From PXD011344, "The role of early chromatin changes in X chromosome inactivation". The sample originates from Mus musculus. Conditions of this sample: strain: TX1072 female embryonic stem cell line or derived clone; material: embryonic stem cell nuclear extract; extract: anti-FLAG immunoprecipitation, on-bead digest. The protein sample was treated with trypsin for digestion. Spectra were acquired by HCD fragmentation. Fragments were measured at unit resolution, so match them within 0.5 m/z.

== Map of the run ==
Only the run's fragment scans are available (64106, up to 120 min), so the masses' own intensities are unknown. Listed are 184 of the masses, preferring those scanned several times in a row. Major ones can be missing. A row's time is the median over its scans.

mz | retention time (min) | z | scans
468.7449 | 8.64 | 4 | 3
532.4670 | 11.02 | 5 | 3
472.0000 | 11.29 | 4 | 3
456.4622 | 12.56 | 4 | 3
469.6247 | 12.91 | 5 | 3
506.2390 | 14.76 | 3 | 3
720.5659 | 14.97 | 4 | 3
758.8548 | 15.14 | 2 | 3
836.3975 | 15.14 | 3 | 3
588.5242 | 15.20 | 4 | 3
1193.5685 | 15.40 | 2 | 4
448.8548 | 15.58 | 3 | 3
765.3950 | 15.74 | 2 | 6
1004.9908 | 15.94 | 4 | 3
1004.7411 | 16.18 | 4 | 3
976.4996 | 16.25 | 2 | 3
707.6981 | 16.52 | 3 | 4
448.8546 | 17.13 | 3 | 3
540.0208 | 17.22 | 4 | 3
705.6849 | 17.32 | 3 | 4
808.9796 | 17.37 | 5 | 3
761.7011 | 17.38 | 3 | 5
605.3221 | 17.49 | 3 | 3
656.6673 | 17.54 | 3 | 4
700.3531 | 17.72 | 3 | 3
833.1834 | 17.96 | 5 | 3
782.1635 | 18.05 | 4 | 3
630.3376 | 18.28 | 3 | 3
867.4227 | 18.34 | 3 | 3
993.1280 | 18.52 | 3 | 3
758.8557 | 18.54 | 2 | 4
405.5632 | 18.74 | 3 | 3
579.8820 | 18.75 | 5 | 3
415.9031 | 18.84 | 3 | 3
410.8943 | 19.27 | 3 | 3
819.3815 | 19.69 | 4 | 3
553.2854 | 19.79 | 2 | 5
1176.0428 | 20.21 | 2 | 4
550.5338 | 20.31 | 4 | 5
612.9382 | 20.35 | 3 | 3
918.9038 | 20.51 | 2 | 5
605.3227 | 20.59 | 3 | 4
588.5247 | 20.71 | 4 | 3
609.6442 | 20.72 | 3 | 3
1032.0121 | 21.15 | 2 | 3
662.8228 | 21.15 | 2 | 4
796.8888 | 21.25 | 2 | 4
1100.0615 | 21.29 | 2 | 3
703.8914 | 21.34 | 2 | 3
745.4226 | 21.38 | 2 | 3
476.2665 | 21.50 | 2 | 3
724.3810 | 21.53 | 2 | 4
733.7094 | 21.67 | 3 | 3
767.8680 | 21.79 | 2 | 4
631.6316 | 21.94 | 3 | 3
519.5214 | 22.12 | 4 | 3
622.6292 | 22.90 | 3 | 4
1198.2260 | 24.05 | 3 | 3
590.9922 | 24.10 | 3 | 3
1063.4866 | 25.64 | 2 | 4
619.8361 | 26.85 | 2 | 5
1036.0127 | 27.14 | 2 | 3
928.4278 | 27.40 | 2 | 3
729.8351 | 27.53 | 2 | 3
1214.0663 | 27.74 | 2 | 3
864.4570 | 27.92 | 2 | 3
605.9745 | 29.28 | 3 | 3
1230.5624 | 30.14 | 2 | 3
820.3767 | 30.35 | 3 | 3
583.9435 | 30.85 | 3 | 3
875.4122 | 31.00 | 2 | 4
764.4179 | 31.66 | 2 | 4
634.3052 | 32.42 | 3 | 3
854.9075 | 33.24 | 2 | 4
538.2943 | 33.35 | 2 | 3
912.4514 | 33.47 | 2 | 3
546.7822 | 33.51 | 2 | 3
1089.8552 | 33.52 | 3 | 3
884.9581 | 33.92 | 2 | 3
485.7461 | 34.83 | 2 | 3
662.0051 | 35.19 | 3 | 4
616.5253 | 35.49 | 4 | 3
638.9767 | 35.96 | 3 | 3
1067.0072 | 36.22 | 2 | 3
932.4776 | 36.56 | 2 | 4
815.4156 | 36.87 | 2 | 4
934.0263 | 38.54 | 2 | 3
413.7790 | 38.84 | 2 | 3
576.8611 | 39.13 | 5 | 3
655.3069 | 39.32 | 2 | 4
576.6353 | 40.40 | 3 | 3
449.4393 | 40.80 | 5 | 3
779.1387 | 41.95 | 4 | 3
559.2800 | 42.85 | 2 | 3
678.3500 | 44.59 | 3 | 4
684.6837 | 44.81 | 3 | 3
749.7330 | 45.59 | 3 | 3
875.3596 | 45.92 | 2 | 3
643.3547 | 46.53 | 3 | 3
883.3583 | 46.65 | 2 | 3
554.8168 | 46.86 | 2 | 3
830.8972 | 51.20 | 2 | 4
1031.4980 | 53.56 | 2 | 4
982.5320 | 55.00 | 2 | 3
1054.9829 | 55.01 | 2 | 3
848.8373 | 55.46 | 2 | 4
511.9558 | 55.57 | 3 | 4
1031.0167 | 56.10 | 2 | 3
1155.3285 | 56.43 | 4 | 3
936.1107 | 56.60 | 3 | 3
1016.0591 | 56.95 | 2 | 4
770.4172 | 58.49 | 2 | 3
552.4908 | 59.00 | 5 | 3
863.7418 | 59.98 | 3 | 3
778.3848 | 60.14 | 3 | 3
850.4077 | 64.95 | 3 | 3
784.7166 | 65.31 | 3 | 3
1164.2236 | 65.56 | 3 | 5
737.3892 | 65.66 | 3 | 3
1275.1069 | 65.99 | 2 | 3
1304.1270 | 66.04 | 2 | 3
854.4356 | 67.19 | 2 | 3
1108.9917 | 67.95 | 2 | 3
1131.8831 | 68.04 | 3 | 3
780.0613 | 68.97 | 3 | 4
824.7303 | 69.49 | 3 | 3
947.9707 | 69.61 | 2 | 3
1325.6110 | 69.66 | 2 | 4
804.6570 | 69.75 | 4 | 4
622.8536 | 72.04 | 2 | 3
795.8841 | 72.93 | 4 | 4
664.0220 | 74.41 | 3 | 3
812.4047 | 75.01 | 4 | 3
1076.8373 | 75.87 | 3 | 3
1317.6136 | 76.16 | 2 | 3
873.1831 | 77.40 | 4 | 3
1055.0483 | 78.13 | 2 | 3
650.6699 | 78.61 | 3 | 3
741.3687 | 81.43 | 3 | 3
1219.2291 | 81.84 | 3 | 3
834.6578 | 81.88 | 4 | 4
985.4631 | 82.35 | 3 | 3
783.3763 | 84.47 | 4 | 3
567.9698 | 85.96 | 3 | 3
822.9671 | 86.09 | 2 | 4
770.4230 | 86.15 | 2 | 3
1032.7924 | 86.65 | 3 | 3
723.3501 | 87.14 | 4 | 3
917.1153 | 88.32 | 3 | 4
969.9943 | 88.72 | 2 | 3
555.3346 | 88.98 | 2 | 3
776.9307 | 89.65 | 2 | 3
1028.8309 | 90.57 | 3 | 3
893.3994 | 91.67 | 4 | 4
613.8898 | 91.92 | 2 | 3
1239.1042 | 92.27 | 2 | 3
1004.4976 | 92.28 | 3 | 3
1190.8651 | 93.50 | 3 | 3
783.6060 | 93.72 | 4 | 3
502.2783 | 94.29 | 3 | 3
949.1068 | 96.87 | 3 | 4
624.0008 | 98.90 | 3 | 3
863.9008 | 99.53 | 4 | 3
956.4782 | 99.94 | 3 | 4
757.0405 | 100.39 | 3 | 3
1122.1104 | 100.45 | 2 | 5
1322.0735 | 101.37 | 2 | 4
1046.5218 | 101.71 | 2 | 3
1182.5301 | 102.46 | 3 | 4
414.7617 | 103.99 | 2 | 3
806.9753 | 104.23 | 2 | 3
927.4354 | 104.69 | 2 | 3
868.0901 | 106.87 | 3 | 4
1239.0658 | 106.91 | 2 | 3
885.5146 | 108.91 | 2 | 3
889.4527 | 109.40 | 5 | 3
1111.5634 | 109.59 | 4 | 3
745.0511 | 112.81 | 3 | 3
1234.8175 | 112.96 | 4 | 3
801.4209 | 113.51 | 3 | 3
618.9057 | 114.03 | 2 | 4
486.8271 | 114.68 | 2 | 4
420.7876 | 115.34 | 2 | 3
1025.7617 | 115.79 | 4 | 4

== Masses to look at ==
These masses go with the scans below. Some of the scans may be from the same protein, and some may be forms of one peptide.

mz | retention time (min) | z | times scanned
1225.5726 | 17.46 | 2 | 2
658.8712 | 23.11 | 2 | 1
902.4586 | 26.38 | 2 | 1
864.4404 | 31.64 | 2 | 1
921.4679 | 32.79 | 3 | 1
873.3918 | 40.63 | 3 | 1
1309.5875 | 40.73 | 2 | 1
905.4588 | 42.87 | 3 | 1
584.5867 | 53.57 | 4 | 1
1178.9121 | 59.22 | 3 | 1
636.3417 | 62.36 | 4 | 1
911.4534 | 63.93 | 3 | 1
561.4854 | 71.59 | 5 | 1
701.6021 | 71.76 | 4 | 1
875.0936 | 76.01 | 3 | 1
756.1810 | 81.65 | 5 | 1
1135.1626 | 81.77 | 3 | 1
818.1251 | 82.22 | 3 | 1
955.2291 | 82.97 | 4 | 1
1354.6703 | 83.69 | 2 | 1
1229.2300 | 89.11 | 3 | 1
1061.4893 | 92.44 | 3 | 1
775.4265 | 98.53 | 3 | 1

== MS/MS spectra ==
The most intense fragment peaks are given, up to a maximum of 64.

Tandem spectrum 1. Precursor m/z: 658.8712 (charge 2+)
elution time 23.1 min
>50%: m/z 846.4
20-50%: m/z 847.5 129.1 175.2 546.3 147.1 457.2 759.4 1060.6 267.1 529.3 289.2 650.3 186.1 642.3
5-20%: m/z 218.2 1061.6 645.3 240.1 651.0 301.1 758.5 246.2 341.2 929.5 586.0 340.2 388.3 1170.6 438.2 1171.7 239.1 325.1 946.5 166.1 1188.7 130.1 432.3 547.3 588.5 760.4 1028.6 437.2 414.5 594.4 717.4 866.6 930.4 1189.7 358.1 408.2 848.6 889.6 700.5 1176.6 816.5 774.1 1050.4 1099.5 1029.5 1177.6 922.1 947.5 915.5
Fragment ions:
* 129.1 = y1-H2O
* 147.1 = y1
* 218.2 = y2
* 239.1 = b2-H2O
* 240.1 = b2-NH3
* 289.2 = y3
* 388.3 = y4
* 586.0 = b12++ or y12-H2O++
* 588.5 = y6
* 758.5 = y8
* 816.5 = b8
* 889.6 = y9
* 929.5 = b9
* 930.4 = b9 isotope
* 946.5 = y10
* 947.5 = y10 isotope
* 1028.6 = b10
* 1029.5 = b10 isotope
* 1060.6 = y11
* 1061.6 = y11 isotope
* 1099.5 = b11
* 1170.6 = b12
* 1188.7 = y12
* 1189.7 = y12 isotope
Assignment: KQNGMGLSIVAAK (high, 99%)
Protein: Afadin (Afdn, Q9QZQ1)

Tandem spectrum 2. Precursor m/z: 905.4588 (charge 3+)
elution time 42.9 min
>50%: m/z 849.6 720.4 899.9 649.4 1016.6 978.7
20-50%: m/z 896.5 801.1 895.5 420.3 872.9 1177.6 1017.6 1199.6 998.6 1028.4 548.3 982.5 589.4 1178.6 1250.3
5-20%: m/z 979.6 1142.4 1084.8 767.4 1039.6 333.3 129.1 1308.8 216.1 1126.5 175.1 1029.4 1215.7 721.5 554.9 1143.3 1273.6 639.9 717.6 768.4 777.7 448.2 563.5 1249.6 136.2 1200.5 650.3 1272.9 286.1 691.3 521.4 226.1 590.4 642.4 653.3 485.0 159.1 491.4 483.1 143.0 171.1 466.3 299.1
Fragment ions:
* 129.1 = y1-H2O
* 226.1 = b2
* 491.4 = y4
* 589.4 = y11++
* 639.9 = y12++
* 691.3 = y6
* 801.1 = y15++
* 849.6 = y16++
* 899.9 = y17++
* 998.6 = b9-H2O
* 1016.6 = b9
* 1017.6 = b9 isotope
* 1177.6 = y11
* 1178.6 = y11 isotope
Assignment: KPSDLQFVTPPPQTPSQSSTVDQTK selected as M+1 (medium, 80%)
Protein: Isoform 2 of Serine-rich coiled-coil domain-containing protein 2 (Ccser2, Q3UHI0-2) (or a close relative), if the peptide is right

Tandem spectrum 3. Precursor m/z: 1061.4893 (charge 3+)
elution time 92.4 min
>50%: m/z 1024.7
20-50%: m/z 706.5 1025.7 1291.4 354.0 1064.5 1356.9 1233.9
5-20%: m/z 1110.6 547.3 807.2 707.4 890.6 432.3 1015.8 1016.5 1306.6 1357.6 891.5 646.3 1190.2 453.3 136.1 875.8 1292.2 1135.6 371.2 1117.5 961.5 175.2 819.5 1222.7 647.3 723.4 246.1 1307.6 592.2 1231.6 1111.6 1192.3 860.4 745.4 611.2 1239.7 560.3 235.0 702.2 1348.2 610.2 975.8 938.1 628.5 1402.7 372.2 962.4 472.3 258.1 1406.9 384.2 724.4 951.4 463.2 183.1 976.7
Fragment ions:
* 136.1 = immonium Y
* 175.2 = y1
* 235.0 = b2
* 246.1 = y2
* 432.3 = y4
* 463.2 = b4
* 547.3 = y5
* 592.2 = b5
* 628.5 = y6-H2O
* 646.3 = y6
* 723.4 = b6
* 745.4 = y7
* 860.4 = y8
* 961.5 = y9
* 962.4 = y9 isotope
* 975.8 = y18++
* 1024.7 = y19++
* 1064.5 = y10
* 1117.5 = b10-H2O
* 1135.6 = b10
* 1306.6 = y12
* 1307.6 = y12 isotope
Assignment: YALDEMPTTLPQGTINMNQCTDVVDGEAR (high, 99%)
Protein: Myosin phosphatase Rho-interacting protein (Mprip, P97434)

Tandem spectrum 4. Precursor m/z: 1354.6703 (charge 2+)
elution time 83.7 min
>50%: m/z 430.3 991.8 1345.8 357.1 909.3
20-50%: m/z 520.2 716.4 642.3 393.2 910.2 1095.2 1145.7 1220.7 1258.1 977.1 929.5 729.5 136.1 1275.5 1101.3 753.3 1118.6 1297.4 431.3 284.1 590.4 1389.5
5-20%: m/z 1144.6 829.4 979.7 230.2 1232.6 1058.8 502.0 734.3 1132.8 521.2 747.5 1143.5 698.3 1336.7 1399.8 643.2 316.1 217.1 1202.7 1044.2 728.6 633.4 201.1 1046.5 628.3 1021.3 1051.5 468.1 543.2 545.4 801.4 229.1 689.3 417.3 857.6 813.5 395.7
Fragment ions:
* 136.1 = immonium Y
* 201.1 = a2
* 229.1 = b2
* 357.1 = b3
* 430.3 = y3
* 431.3 = y3 isotope
* 520.2 = b4
* 521.2 = b4 isotope
* 545.4 = y4
* 633.4 = b5
* 642.3 = y5
* 643.2 = y5 isotope
* 716.4 = b6-H2O
* 734.3 = b6
* 829.4 = b7-H2O
* 929.5 = y8
* 1095.2 = y20++
* 1275.5 = y12
* 1297.4 = y23++
* 1345.8 = precursor-H2O++
Assignment: DLQYITISKEELSSGDSLSPDPWK (high, 99%)
Protein: Afadin (Afdn, Q9QZQ1)

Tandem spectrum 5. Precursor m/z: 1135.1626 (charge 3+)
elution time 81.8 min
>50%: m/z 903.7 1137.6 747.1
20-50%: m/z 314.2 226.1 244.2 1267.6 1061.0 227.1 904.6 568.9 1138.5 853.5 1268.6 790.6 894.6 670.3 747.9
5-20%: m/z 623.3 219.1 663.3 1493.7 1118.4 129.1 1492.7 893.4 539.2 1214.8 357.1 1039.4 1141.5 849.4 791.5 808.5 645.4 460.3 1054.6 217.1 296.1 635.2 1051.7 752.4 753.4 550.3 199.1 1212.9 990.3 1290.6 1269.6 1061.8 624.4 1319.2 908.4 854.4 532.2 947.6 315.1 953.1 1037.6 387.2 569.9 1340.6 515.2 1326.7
Fragment ions:
* 199.1 = b2-H2O
* 217.1 = b2
* 226.1 = y2-H2O
* 244.2 = y2
* 460.3 = y4
* 532.2 = b5-H2O
* 550.3 = b5
* 568.9 = y9++
* 623.3 = y5
* 645.4 = b6-H2O
* 663.3 = b6
* 747.1 = y12++
* 752.4 = y6
* 790.6 = y13++
* 853.5 = y7
* 854.4 = y7 isotope
* 894.6 = y15-H2O++
* 903.7 = y15++
* 1039.4 = y8
* 1141.5 = b10
* 1267.6 = y10
* 1268.6 = y10 isotope
* 1326.7 = b24++
* 1340.6 = b12
* 1492.7 = y12
Assignment: SEGFELYNNSAQNGSPESPQMPWTEYSEPK (high, 99%)
Protein: Afadin (Afdn, Q9QZQ1)

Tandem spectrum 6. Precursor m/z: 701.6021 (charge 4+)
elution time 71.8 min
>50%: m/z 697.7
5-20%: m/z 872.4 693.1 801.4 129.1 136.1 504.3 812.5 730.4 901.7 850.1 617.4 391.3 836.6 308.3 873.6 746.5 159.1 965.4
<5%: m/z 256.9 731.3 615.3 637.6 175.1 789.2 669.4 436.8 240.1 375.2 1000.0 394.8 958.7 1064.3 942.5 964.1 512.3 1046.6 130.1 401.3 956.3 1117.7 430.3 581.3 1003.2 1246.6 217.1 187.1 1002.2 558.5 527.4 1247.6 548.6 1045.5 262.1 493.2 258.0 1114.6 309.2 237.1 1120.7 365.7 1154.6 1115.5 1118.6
Fragment ions:
* 129.1 = b2++
* 159.1 = immonium W
* 175.1 = y1
* 240.1 = b2-NH3
* 262.1 = y2
* 308.3 = y5++
* 375.2 = y3
* 401.3 = y7++
* 436.8 = y8++
* 512.3 = y4
* 615.3 = y5
* 730.4 = y6
* 801.4 = y7
* 872.4 = y8
* 873.6 = y8 isotope
* 964.1 = y17++
* 1002.2 = b18++
* 1046.6 = b9-NH3
* 1114.6 = y10
* 1115.5 = y10 isotope
* 1246.6 = b11-NH3
* 1247.6 = b11-NH3 isotope
Assignment: QQLGHIEAWAEKQGLELAADCHLSR (high, 99%)
Protein: Afadin (Afdn, Q9QZQ1)

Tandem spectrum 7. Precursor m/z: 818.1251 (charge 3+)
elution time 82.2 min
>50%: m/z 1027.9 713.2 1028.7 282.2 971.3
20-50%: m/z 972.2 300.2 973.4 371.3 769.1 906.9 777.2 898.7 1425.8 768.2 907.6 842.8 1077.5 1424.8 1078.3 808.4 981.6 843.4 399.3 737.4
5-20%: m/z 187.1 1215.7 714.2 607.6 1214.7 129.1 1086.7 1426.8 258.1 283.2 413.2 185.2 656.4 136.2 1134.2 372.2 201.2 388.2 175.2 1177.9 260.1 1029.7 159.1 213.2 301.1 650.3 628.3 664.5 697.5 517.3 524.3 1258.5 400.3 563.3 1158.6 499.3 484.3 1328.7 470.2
Fragment ions:
* 129.1 = y1-H2O
* 159.1 = a2
* 187.1 = b2
* 282.2 = b3-H2O
* 300.2 = b3
* 399.3 = b4
* 470.2 = y14-NH3+++
* 484.3 = a5
* 499.3 = y4-H2O
* 517.3 = y4
* 628.3 = y5-H2O
* 664.5 = y13++
* 713.2 = y14++
* 777.2 = y15++
* 842.8 = y16++
* 906.9 = y17++
* 971.3 = y18++
* 1027.9 = y19++
* 1077.5 = y20++
* 1086.7 = y10
* 1214.7 = y12
* 1424.8 = y14
Assignment: VSLVLEQMQPLGALAGQAELTRK (high, 99%)
Protein: Isoform 2 of Cingulin (Cgn, P59242-2)

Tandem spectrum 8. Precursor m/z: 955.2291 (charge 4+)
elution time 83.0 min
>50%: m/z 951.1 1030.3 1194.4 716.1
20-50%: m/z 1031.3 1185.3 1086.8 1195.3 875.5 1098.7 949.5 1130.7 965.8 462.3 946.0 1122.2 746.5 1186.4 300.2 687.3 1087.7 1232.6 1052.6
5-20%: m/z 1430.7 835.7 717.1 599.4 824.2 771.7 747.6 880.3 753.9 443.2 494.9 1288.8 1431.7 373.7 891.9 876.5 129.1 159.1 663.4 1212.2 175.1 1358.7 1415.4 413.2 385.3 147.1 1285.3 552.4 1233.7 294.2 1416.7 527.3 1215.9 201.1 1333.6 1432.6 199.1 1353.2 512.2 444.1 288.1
Fragment ions:
* 159.1 = immonium W
* 175.1 = y1
* 288.1 = y2-H2O
* 300.2 = b3
* 373.7 = y6++
* 385.3 = a4
* 413.2 = b4
* 462.3 = y4
* 494.9 = y8++
* 552.4 = y9++
* 599.4 = y5
* 663.4 = b6
* 687.3 = b17+++
* 716.1 = y12++
* 746.5 = y6
* 753.9 = b19+++
* 835.7 = b14++
* 875.5 = y7
* 876.5 = y7 isotope
* 965.8 = b16++
* 1030.3 = b17++
* 1052.6 = y26+++
* 1086.8 = b18++
* 1185.3 = b20-H2O++
* 1194.4 = b20++
* 1232.6 = y10
* 1233.7 = y10 isotope
* 1333.6 = y11
* 1415.4 = b24++
* 1430.7 = y12
* 1431.7 = y12 isotope
Assignment: LADIIHHWNANRLDLFEISQPTEDLEFHGVMR selected as M+1 (medium, 75%) or LADIIHHWNANRLDLFEISQ[Deamidated]PTEDLEFHGVMR (very low, 10%)
Protein: Afadin (Afdn, Q9QZQ1)

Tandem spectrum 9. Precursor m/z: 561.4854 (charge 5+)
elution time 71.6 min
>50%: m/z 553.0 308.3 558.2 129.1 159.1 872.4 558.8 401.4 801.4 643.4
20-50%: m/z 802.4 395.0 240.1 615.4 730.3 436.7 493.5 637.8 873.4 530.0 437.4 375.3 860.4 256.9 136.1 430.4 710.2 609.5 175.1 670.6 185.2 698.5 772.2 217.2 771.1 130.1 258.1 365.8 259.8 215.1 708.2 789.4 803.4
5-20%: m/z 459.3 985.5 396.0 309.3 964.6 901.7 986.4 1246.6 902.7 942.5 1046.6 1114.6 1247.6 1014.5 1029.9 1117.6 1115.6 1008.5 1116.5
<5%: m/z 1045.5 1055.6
Same neutral mass as scan 6, at another charge and at about the same time. Recurring here: that scan's y3, y5, y5++, y6, y7, y7++, y8 and y10.
Fragment ions:
* 159.1 = immonium W
* 175.1 = y1
* 240.1 = b2-NH3
* 256.9 = y4++
* 308.3 = y5++
* 365.8 = y6++
* 375.3 = y3
* 401.4 = y7++
* 493.5 = y9++
* 558.2 = precursor-H2O^5
* 615.4 = y5
* 730.3 = y6
* 771.1 = y14++
* 789.4 = b7-NH3 or b14++
* 801.4 = y7
* 860.4 = b8-NH3
* 872.4 = y8
* 873.4 = y8 isotope
* 985.5 = y9
* 986.4 = y9 isotope
* 1045.5 = b9-H2O
* 1046.6 = b9-NH3
* 1114.6 = y10
* 1115.6 = y10 isotope
* 1117.6 = b10-NH3
* 1246.6 = b11-NH3
* 1247.6 = b11-NH3 isotope
Assignment: QQLGHIEAWAEKQGLELAADCHLSR (high, 99%)
Protein: Afadin (Afdn, Q9QZQ1)

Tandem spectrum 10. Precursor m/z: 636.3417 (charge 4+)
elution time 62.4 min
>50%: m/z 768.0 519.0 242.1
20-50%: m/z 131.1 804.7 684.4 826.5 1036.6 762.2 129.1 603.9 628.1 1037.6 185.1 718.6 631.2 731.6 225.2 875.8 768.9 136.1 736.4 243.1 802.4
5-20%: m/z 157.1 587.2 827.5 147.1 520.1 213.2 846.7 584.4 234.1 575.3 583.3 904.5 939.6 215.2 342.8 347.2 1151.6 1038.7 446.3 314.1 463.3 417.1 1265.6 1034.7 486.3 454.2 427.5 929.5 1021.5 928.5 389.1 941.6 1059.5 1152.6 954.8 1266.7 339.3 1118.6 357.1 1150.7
Fragment ions:
* 129.1 = y1-H2O
* 147.1 = y1
* 225.2 = b2-NH3
* 234.1 = y2
* 242.1 = b2
* 347.2 = y3
* 389.1 = b3
* 446.3 = y4 or b4
* 519.0 = y9++
* 583.3 = y5
* 768.0 = y20+++
* 802.4 = b14++
* 826.5 = y7
* 827.5 = y7 isotope
* 939.6 = y8
* 1036.6 = y9
* 1151.6 = y10
* 1152.6 = y10 isotope
Assignment: LQFGTSHVFKFVDPIQDHVLSK (high, 99%)
Protein: Afadin (Afdn, Q9QZQ1)

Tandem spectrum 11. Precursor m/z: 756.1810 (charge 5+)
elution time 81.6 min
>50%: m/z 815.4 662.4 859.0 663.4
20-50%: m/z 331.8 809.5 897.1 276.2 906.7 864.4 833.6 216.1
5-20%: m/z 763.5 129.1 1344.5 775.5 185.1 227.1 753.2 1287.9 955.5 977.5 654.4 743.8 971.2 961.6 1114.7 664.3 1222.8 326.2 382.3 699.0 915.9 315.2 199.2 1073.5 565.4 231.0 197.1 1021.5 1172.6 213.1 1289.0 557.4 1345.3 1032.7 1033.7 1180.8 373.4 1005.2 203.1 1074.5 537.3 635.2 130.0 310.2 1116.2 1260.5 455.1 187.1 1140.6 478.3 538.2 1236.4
Fragment ions:
* 199.2 = b2-NH3
* 216.1 = b2
* 276.2 = y2
* 315.2 = b3
* 331.8 = y6++
* 382.3 = y7++
* 478.3 = y4
* 557.4 = b5
* 565.4 = y5
* 662.4 = y6
* 663.4 = y6 isotope
* 763.5 = y7
* 775.5 = y14++
* 815.4 = b21+++ or b7-NH3
* 859.0 = b22+++
* 864.4 = y8
* 915.9 = b16++ or y24+++
* 961.6 = b8
* 977.5 = y9
* 1032.7 = b9
* 1114.7 = b19++
* 1287.9 = b22++
* 1344.5 = b23++
Assignment: SQVIEKFEALDIEKAEHMETNMLILTTPSSDTR (high, 99%)
Protein: Myosin phosphatase Rho-interacting protein (Mprip, P97434)

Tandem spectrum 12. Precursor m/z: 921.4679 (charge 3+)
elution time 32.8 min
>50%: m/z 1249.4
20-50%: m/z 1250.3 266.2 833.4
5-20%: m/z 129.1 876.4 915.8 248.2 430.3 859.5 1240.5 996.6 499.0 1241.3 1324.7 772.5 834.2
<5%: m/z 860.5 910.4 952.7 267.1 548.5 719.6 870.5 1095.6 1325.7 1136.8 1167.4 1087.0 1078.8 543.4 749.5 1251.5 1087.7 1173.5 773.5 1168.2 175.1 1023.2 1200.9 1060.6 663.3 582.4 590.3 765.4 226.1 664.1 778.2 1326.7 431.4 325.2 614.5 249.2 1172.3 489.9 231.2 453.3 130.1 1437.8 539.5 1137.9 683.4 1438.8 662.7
Fragment ions:
* 175.1 = y1
* 248.2 = b2-H2O
* 266.2 = b2
* 430.3 = y4
* 431.4 = y4 isotope
* 499.0 = y10++
* 543.4 = y5
* 548.5 = y11++
* 772.5 = y8
* 773.5 = y8 isotope
* 833.4 = y25+++
* 859.5 = y9
* 860.5 = y9 isotope
* 915.8 = precursor-H2O+++
* 952.7 = b18++
* 996.6 = y10
* 1023.2 = y20++
* 1087.0 = y21++
* 1095.6 = y11
* 1136.8 = y22++
* 1167.4 = b23++
* 1200.9 = y24++
* 1249.4 = y25++
* 1324.7 = y14
* 1437.8 = y15
* 1438.8 = b13
Assignment: HKPGAVQETTFELGGDVHSGTALPASR (high, 99%)
Protein: Afadin (Afdn, Q9QZQ1)

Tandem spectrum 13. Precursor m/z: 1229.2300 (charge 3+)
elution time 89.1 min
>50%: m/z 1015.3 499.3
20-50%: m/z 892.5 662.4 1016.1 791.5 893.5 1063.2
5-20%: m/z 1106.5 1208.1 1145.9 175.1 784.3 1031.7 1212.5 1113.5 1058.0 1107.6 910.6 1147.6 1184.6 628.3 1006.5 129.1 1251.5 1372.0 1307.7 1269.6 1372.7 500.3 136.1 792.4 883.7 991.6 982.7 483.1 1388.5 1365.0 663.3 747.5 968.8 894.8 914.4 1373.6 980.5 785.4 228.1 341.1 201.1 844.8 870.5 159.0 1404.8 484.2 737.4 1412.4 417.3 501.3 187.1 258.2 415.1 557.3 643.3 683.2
Fragment ions:
* 136.1 = immonium Y
* 175.1 = y1
* 483.1 = b3
* 499.3 = y4
* 500.3 = y4 isotope
* 557.3 = b9++
* 628.3 = b11++
* 662.4 = y5
* 663.3 = y5 isotope
* 737.4 = y12++
* 784.3 = b6
* 785.4 = b6 isotope
* 791.5 = y6
* 792.4 = y6 isotope
* 892.5 = y7
* 893.5 = y7 isotope
* 991.6 = y8
* 1006.5 = b18++ or y17-H2O++
* 1015.3 = y17++
* 1063.2 = b19++
* 1106.5 = y9
* 1107.6 = y9 isotope
* 1113.5 = b9
* 1184.6 = b10
* 1251.5 = y22++ or y10-H2O
* 1269.6 = y10
* 1372.7 = y11
* 1373.6 = y11 isotope
Assignment: YYRDSVAEEAADLDGEINLSTCYDVTEYPVQR selected as M+1 (high, 98%)
Protein: Myosin phosphatase Rho-interacting protein (Mprip, P97434)

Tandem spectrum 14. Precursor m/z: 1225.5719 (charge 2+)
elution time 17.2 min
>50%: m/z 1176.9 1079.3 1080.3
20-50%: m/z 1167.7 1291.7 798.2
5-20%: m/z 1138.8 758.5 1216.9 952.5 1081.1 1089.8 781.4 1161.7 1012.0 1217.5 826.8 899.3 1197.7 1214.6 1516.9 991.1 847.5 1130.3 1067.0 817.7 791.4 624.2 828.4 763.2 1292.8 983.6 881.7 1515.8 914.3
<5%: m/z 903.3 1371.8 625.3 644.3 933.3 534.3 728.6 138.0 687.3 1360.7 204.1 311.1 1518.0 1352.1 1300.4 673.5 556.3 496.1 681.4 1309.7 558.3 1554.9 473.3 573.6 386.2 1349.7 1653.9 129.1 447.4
Fragment ions: no assignments
Assignment: not identified

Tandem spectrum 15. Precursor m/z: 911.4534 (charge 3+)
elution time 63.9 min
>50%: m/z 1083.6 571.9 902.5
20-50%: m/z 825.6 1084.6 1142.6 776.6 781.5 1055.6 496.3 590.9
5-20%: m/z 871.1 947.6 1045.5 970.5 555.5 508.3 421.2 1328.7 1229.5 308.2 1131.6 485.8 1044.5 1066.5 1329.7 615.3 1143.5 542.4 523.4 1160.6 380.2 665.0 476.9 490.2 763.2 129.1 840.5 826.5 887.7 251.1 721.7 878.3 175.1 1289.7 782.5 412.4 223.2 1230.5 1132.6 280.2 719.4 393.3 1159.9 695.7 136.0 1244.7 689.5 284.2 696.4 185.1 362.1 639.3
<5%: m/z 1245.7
Fragment ions:
* 175.1 = y1
* 496.3 = y4
* 542.4 = b9++
* 571.9 = y10++
* 590.9 = b10++
* 615.3 = y11++
* 639.3 = b11++
* 719.4 = y13-H2O++
* 781.5 = y7
* 782.5 = y7 isotope
* 825.6 = y15++
* 947.6 = y9-H3PO4
* 970.5 = b8
* 1044.5 = y10-H3PO4
* 1045.5 = y9
* 1055.6 = a9
* 1083.6 = b9
* 1084.6 = b9 isotope
* 1131.6 = y11-H3PO4
* 1132.6 = y11-H3PO4 isotope
* 1142.6 = y10
* 1143.5 = y10 isotope
* 1229.5 = y11
* 1244.7 = y12-H3PO4
* 1245.7 = y12-H3PO4 isotope
Assignment: QDLRAEEQLPPLLSPPS[Phospho]PSTPHSR (medium, 70%) or QDLRAEEQLPPLLSPPSPST[Phospho]PHSR (very low, 20%) or QDLRAEEQLPPLLSPPSPS[Phospho]TPHSR (very low, 5%)
Protein: Myosin phosphatase Rho-interacting protein (Mprip, P97434)

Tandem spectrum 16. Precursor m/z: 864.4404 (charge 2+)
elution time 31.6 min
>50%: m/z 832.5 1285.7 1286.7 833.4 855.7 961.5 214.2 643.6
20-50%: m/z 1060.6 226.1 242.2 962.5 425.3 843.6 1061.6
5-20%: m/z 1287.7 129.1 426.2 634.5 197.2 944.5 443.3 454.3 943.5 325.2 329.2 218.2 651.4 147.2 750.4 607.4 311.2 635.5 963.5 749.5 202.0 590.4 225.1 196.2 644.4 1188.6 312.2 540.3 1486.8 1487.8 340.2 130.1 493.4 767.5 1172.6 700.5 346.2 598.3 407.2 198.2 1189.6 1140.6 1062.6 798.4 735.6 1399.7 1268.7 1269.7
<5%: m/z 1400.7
Fragment ions:
* 129.1 = y1-H2O
* 147.2 = y1
* 214.2 = a2
* 218.2 = y2
* 225.1 = b2-NH3
* 242.2 = b2
* 311.2 = b3-H2O
* 329.2 = b3
* 346.2 = y3
* 425.3 = b4-H2O
* 443.3 = b4
* 493.4 = y4
* 540.3 = b5
* 607.4 = y5
* 634.5 = y11-H2O++
* 643.6 = y11++
* 651.4 = b6-NH3
* 700.5 = y12++
* 735.6 = y6
* 749.5 = b7-H2O
* 750.4 = b7-NH3
* 767.5 = b7
* 832.5 = y7
* 833.4 = y7 isotope
* 855.7 = precursor-H2O++
* 943.5 = y8-H2O
* 944.5 = y8-NH3
* 961.5 = y8
* 962.5 = y8 isotope
* 1060.6 = y9
* 1061.6 = y9 isotope
* 1188.6 = y10
* 1189.6 = y10 isotope
* 1268.7 = y11-NH3
* 1269.7 = y11-NH3 isotope
* 1285.7 = y11
* 1286.7 = y11 isotope
* 1399.7 = y12
* 1400.7 = y12 isotope
* 1486.8 = y13
* 1487.8 = y13 isotope
Assignment: QISNPQVEPQNFQAK (high, 99%)
Protein: Isoform 2 of Serine-rich coiled-coil domain-containing protein 2 (Ccser2, Q3UHI0-2) (or a close relative)

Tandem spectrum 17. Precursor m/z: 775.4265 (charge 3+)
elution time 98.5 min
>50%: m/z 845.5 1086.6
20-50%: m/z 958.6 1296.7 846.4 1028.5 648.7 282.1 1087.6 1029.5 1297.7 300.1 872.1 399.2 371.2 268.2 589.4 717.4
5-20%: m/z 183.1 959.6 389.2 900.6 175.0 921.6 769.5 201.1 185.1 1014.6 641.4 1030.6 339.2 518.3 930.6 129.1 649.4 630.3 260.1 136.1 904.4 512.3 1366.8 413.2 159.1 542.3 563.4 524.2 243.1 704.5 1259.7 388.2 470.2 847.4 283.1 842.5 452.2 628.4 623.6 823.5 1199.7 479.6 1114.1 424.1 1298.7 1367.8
Compared with scan 7, the neutral mass is about 128.10 Da lighter. Recurring here: scan 7's b3 and b4. Moved by the same mass, divided by the ion's charge: that scan's y4 to 389.2 (y3 here), y10 to 958.6 (y9 here), y12 to 1086.6 (y11 here), y14 to 1296.7 (y13 here), y17++ to 842.5 (y16++ here).
Fragment ions:
* 159.1 = a2
* 175.0 = y1
* 282.1 = b3-H2O
* 300.1 = b3
* 371.2 = y3-H2O or a4
* 389.2 = y3
* 399.2 = b4
* 479.6 = y9++
* 512.3 = b5
* 518.3 = y4
* 563.4 = b10++
* 589.4 = y5
* 641.4 = b6
* 648.7 = y13++ or b12++
* 717.4 = y6
* 842.5 = y16++
* 845.5 = y8
* 846.4 = y8 isotope
* 900.6 = b8
* 904.4 = b18++
* 958.6 = y9
* 959.6 = y9 isotope
* 1028.5 = b9
* 1086.6 = y11
* 1087.6 = y11 isotope
* 1199.7 = y12
* 1296.7 = y13
* 1297.7 = y13 isotope
* 1366.8 = b13
* 1367.8 = b13 isotope
Assignment: VSLVLEQMQPLGALAGQAELTR (high, 99%)
Protein: Isoform 2 of Cingulin (Cgn, P59242-2)

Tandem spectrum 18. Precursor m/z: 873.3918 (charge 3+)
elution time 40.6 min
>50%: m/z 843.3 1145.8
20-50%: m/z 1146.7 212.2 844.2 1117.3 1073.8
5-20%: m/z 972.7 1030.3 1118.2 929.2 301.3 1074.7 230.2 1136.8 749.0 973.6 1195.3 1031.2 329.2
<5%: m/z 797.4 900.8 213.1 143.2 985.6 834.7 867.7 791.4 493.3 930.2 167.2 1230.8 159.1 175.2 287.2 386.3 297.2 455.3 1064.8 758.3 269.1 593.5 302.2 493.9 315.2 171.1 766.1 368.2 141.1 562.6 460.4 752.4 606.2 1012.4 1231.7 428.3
Fragment ions:
* 159.1 = b2
* 175.2 = y1
* 212.2 = b3-H2O
* 230.2 = b3
* 301.3 = a4
* 329.2 = b4
* 493.3 = y8++
* 843.3 = y15++
* 867.7 = precursor-H2O+++
* 900.8 = y16++
* 929.2 = y17++
* 972.7 = y18++
* 985.6 = y8
* 1030.3 = y19++
* 1073.8 = y20++
* 1117.3 = y21++
* 1145.8 = y22++
* 1195.3 = y23++
* 1230.8 = y24++
Assignment: ASAVGSSDSGDPGCLEAEPGELERER (high, 99%)
Protein: Myosin phosphatase Rho-interacting protein (Mprip, P97434)

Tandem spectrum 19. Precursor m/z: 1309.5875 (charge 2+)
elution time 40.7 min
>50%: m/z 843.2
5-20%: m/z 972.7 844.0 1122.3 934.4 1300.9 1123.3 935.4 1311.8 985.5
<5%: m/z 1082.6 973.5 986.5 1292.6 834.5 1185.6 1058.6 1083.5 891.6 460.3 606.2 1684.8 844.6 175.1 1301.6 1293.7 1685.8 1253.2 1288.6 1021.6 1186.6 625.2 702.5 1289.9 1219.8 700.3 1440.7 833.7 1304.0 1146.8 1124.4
The same neutral mass as scan 18, in a different charge state and at about the same time. Recurring here: that scan's y1, y8, y15++ and y18++.
Fragment ions:
* 175.1 = y1
* 460.3 = y3
* 702.5 = y5
* 843.2 = y15++
* 891.6 = y16-H2O++
* 934.4 = b11
* 935.4 = b11 isotope
* 972.7 = y18++
* 985.5 = y8
* 986.5 = y8 isotope
* 1185.6 = y10
* 1186.6 = y10 isotope
Assignment: ASAVGSSDSGDPGCLEAEPGELERER (fairly high, 90%)
Protein: Myosin phosphatase Rho-interacting protein (Mprip, P97434)

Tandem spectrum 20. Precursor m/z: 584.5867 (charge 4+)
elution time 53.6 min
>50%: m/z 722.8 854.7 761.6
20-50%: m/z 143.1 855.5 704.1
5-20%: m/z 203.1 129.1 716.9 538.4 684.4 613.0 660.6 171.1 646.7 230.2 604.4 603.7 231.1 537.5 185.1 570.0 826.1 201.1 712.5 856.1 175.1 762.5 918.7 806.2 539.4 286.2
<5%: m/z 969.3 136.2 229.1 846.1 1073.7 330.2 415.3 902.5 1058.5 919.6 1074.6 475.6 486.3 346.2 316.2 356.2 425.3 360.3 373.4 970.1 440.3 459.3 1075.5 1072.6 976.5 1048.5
Fragment ions:
* 136.2 = immonium Y
* 143.1 = a2
* 171.1 = b2
* 175.1 = y1
* 286.2 = b3
* 475.6 = y8++
* 603.7 = y10++
* 613.0 = y15+++
* 646.7 = y16+++
* 660.6 = y11++
* 684.4 = y17+++
* 722.8 = y18+++
* 806.2 = y13++
* 854.7 = y14++
* 918.7 = y15++
* 969.3 = y16++
Assignment: AVDLTKPYQNQQLPVRVPLR (high, 99%)
Protein: Isoform 2 of Serine-rich coiled-coil domain-containing protein 2 (Ccser2, Q3UHI0-2) (or a close relative)

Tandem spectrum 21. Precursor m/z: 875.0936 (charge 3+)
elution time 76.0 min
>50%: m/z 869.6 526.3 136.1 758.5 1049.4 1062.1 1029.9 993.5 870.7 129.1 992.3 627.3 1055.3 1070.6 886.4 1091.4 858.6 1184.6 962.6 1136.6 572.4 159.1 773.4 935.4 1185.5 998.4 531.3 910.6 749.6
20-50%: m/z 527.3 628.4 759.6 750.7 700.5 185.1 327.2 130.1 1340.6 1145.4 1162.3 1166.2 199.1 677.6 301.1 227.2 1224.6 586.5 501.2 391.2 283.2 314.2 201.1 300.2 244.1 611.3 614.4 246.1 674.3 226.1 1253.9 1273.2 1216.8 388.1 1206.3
Fragment ions:
* 129.1 = y1-H2O
* 136.1 = immonium Y
* 185.1 = a2
* 226.1 = y2-H2O
* 244.1 = y2
* 283.2 = y3-H2O
* 301.1 = y3
* 327.2 = b3
* 526.3 = y5
* 627.3 = y6
* 758.5 = y7
* 759.6 = y7 isotope
* 773.4 = b7
* 869.6 = b16++
* 886.4 = y8
* 1049.4 = y9 or b19++
* 1136.6 = y10
* 1162.3 = b21++
* 1184.6 = b11
* 1185.5 = b11 isotope
* 1206.3 = y22++
* 1340.6 = y12
Assignment: VLNMTVDVQSPVCTSYQMTPQGPK (high, 99%)
Protein: Inner centromere protein (Incenp, Q9WU62)

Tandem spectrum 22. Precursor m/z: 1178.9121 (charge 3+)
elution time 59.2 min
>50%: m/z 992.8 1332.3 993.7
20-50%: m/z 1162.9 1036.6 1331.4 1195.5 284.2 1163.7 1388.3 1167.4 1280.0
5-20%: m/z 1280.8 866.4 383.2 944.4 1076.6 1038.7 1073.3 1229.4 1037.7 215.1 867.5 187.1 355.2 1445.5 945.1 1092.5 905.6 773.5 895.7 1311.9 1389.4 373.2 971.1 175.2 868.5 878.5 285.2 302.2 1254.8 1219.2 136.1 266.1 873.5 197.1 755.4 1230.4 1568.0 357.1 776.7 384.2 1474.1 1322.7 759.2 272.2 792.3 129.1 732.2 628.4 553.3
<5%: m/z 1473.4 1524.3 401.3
Fragment ions: no assignments
Assignment: no peptide assigned

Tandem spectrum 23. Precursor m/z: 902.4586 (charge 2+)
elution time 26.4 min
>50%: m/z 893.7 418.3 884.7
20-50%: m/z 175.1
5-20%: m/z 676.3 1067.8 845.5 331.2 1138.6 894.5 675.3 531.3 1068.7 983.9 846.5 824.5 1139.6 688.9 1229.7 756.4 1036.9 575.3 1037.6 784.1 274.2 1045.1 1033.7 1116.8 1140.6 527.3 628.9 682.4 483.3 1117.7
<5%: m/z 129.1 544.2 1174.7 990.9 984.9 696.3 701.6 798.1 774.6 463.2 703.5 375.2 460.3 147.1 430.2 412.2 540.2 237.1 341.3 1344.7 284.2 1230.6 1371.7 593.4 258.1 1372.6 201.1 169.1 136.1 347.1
Fragment ions:
* 175.1 = y1
* 331.2 = y2 or b3-H2O
* 575.3 = y4
* 756.4 = b7-H2O
* 845.5 = b8
* 893.7 = precursor-H2O++
* 1229.7 = b11
* 1344.7 = b12
Assignment: NSFQPISALRDDERR (high, 99%)
Protein: RNA-binding protein 10 (Rbm10, Q99KG3)

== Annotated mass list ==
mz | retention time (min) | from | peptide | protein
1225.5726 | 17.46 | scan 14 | no label | -
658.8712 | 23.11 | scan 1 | KQNGMGLSIVAAK | Afdn
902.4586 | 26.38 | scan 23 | NSFQPISALRDDERR | Rbm10
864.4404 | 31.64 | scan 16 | QISNPQVEPQNFQAK | Ccser2 (or a close relative)
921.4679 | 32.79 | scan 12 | HKPGAVQETTFELGGDVHSGTALPASR | Afdn
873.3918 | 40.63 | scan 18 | ASAVGSSDSGDPGCLEAEPGELERER | Mprip
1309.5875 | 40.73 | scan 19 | ASAVGSSDSGDPGCLEAEPGELERER | Mprip
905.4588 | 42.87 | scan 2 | KPSDLQFVTPPPQTPSQSSTVDQTK selected as M+1 (uncertain) | Ccser2 (or a close relative), if the peptide is right
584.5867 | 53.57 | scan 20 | AVDLTKPYQNQQLPVRVPLR | Ccser2 (or a close relative)
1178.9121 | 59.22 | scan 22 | no label | -
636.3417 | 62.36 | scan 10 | LQFGTSHVFKFVDPIQDHVLSK | Afdn
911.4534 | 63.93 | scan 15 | QDLRAEEQLPPLLSPPS[Phospho]PSTPHSR (site uncertain) | Mprip
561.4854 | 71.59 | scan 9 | QQLGHIEAWAEKQGLELAADCHLSR | Afdn
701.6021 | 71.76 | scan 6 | QQLGHIEAWAEKQGLELAADCHLSR | Afdn
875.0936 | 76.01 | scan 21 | VLNMTVDVQSPVCTSYQMTPQGPK | Incenp
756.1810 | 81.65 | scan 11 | SQVIEKFEALDIEKAEHMETNMLILTTPSSDTR | Mprip
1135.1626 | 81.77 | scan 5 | SEGFELYNNSAQNGSPESPQMPWTEYSEPK | Afdn
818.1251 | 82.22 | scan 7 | VSLVLEQMQPLGALAGQAELTRK | Cgn
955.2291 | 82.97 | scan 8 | LADIIHHWNANRLDLFEISQPTEDLEFHGVMR selected as M+1 (uncertain) | Afdn
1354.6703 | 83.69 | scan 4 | DLQYITISKEELSSGDSLSPDPWK | Afdn
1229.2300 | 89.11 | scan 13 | YYRDSVAEEAADLDGEINLSTCYDVTEYPVQR selected as M+1 | Mprip
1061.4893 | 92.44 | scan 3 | YALDEMPTTLPQGTINMNQCTDVVDGEAR | Mprip
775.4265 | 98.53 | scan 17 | VSLVLEQMQPLGALAGQAELTR | Cgn

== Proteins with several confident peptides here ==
- Scans 1, 4, 5, 6, 8, 9, 10 and 12: 7 peptides of Afadin (Afdn, Q9QZQ1). These scans cover residues 13-44, 489-510, 524-550, 821-845, 1014-1026, 1126-1155 and 1492-1515 of its 1820 residues.
- Scans 3, 11, 13, 15, 18 and 19: 5 peptides of Myosin phosphatase Rho-interacting protein (Mprip, P97434). These scans cover residues 84-112, 276-299, 301-333, 416-447 and 558-583 of its 1024 residues.
- Scans 7 and 17: 2 peptides of Isoform 2 of Cingulin (Cgn, P59242-2). These scans cover residues 325-347 of its 1183 residues.
- Scans 16 and 20: 2 peptides of Isoform 2 of Serine-rich coiled-coil domain-containing protein 2 (Ccser2, Q3UHI0-2). These scans cover residues 246-265 and 984-998 of its 1038 residues. Each could also come from a close relative. Scan 2 may belong here too.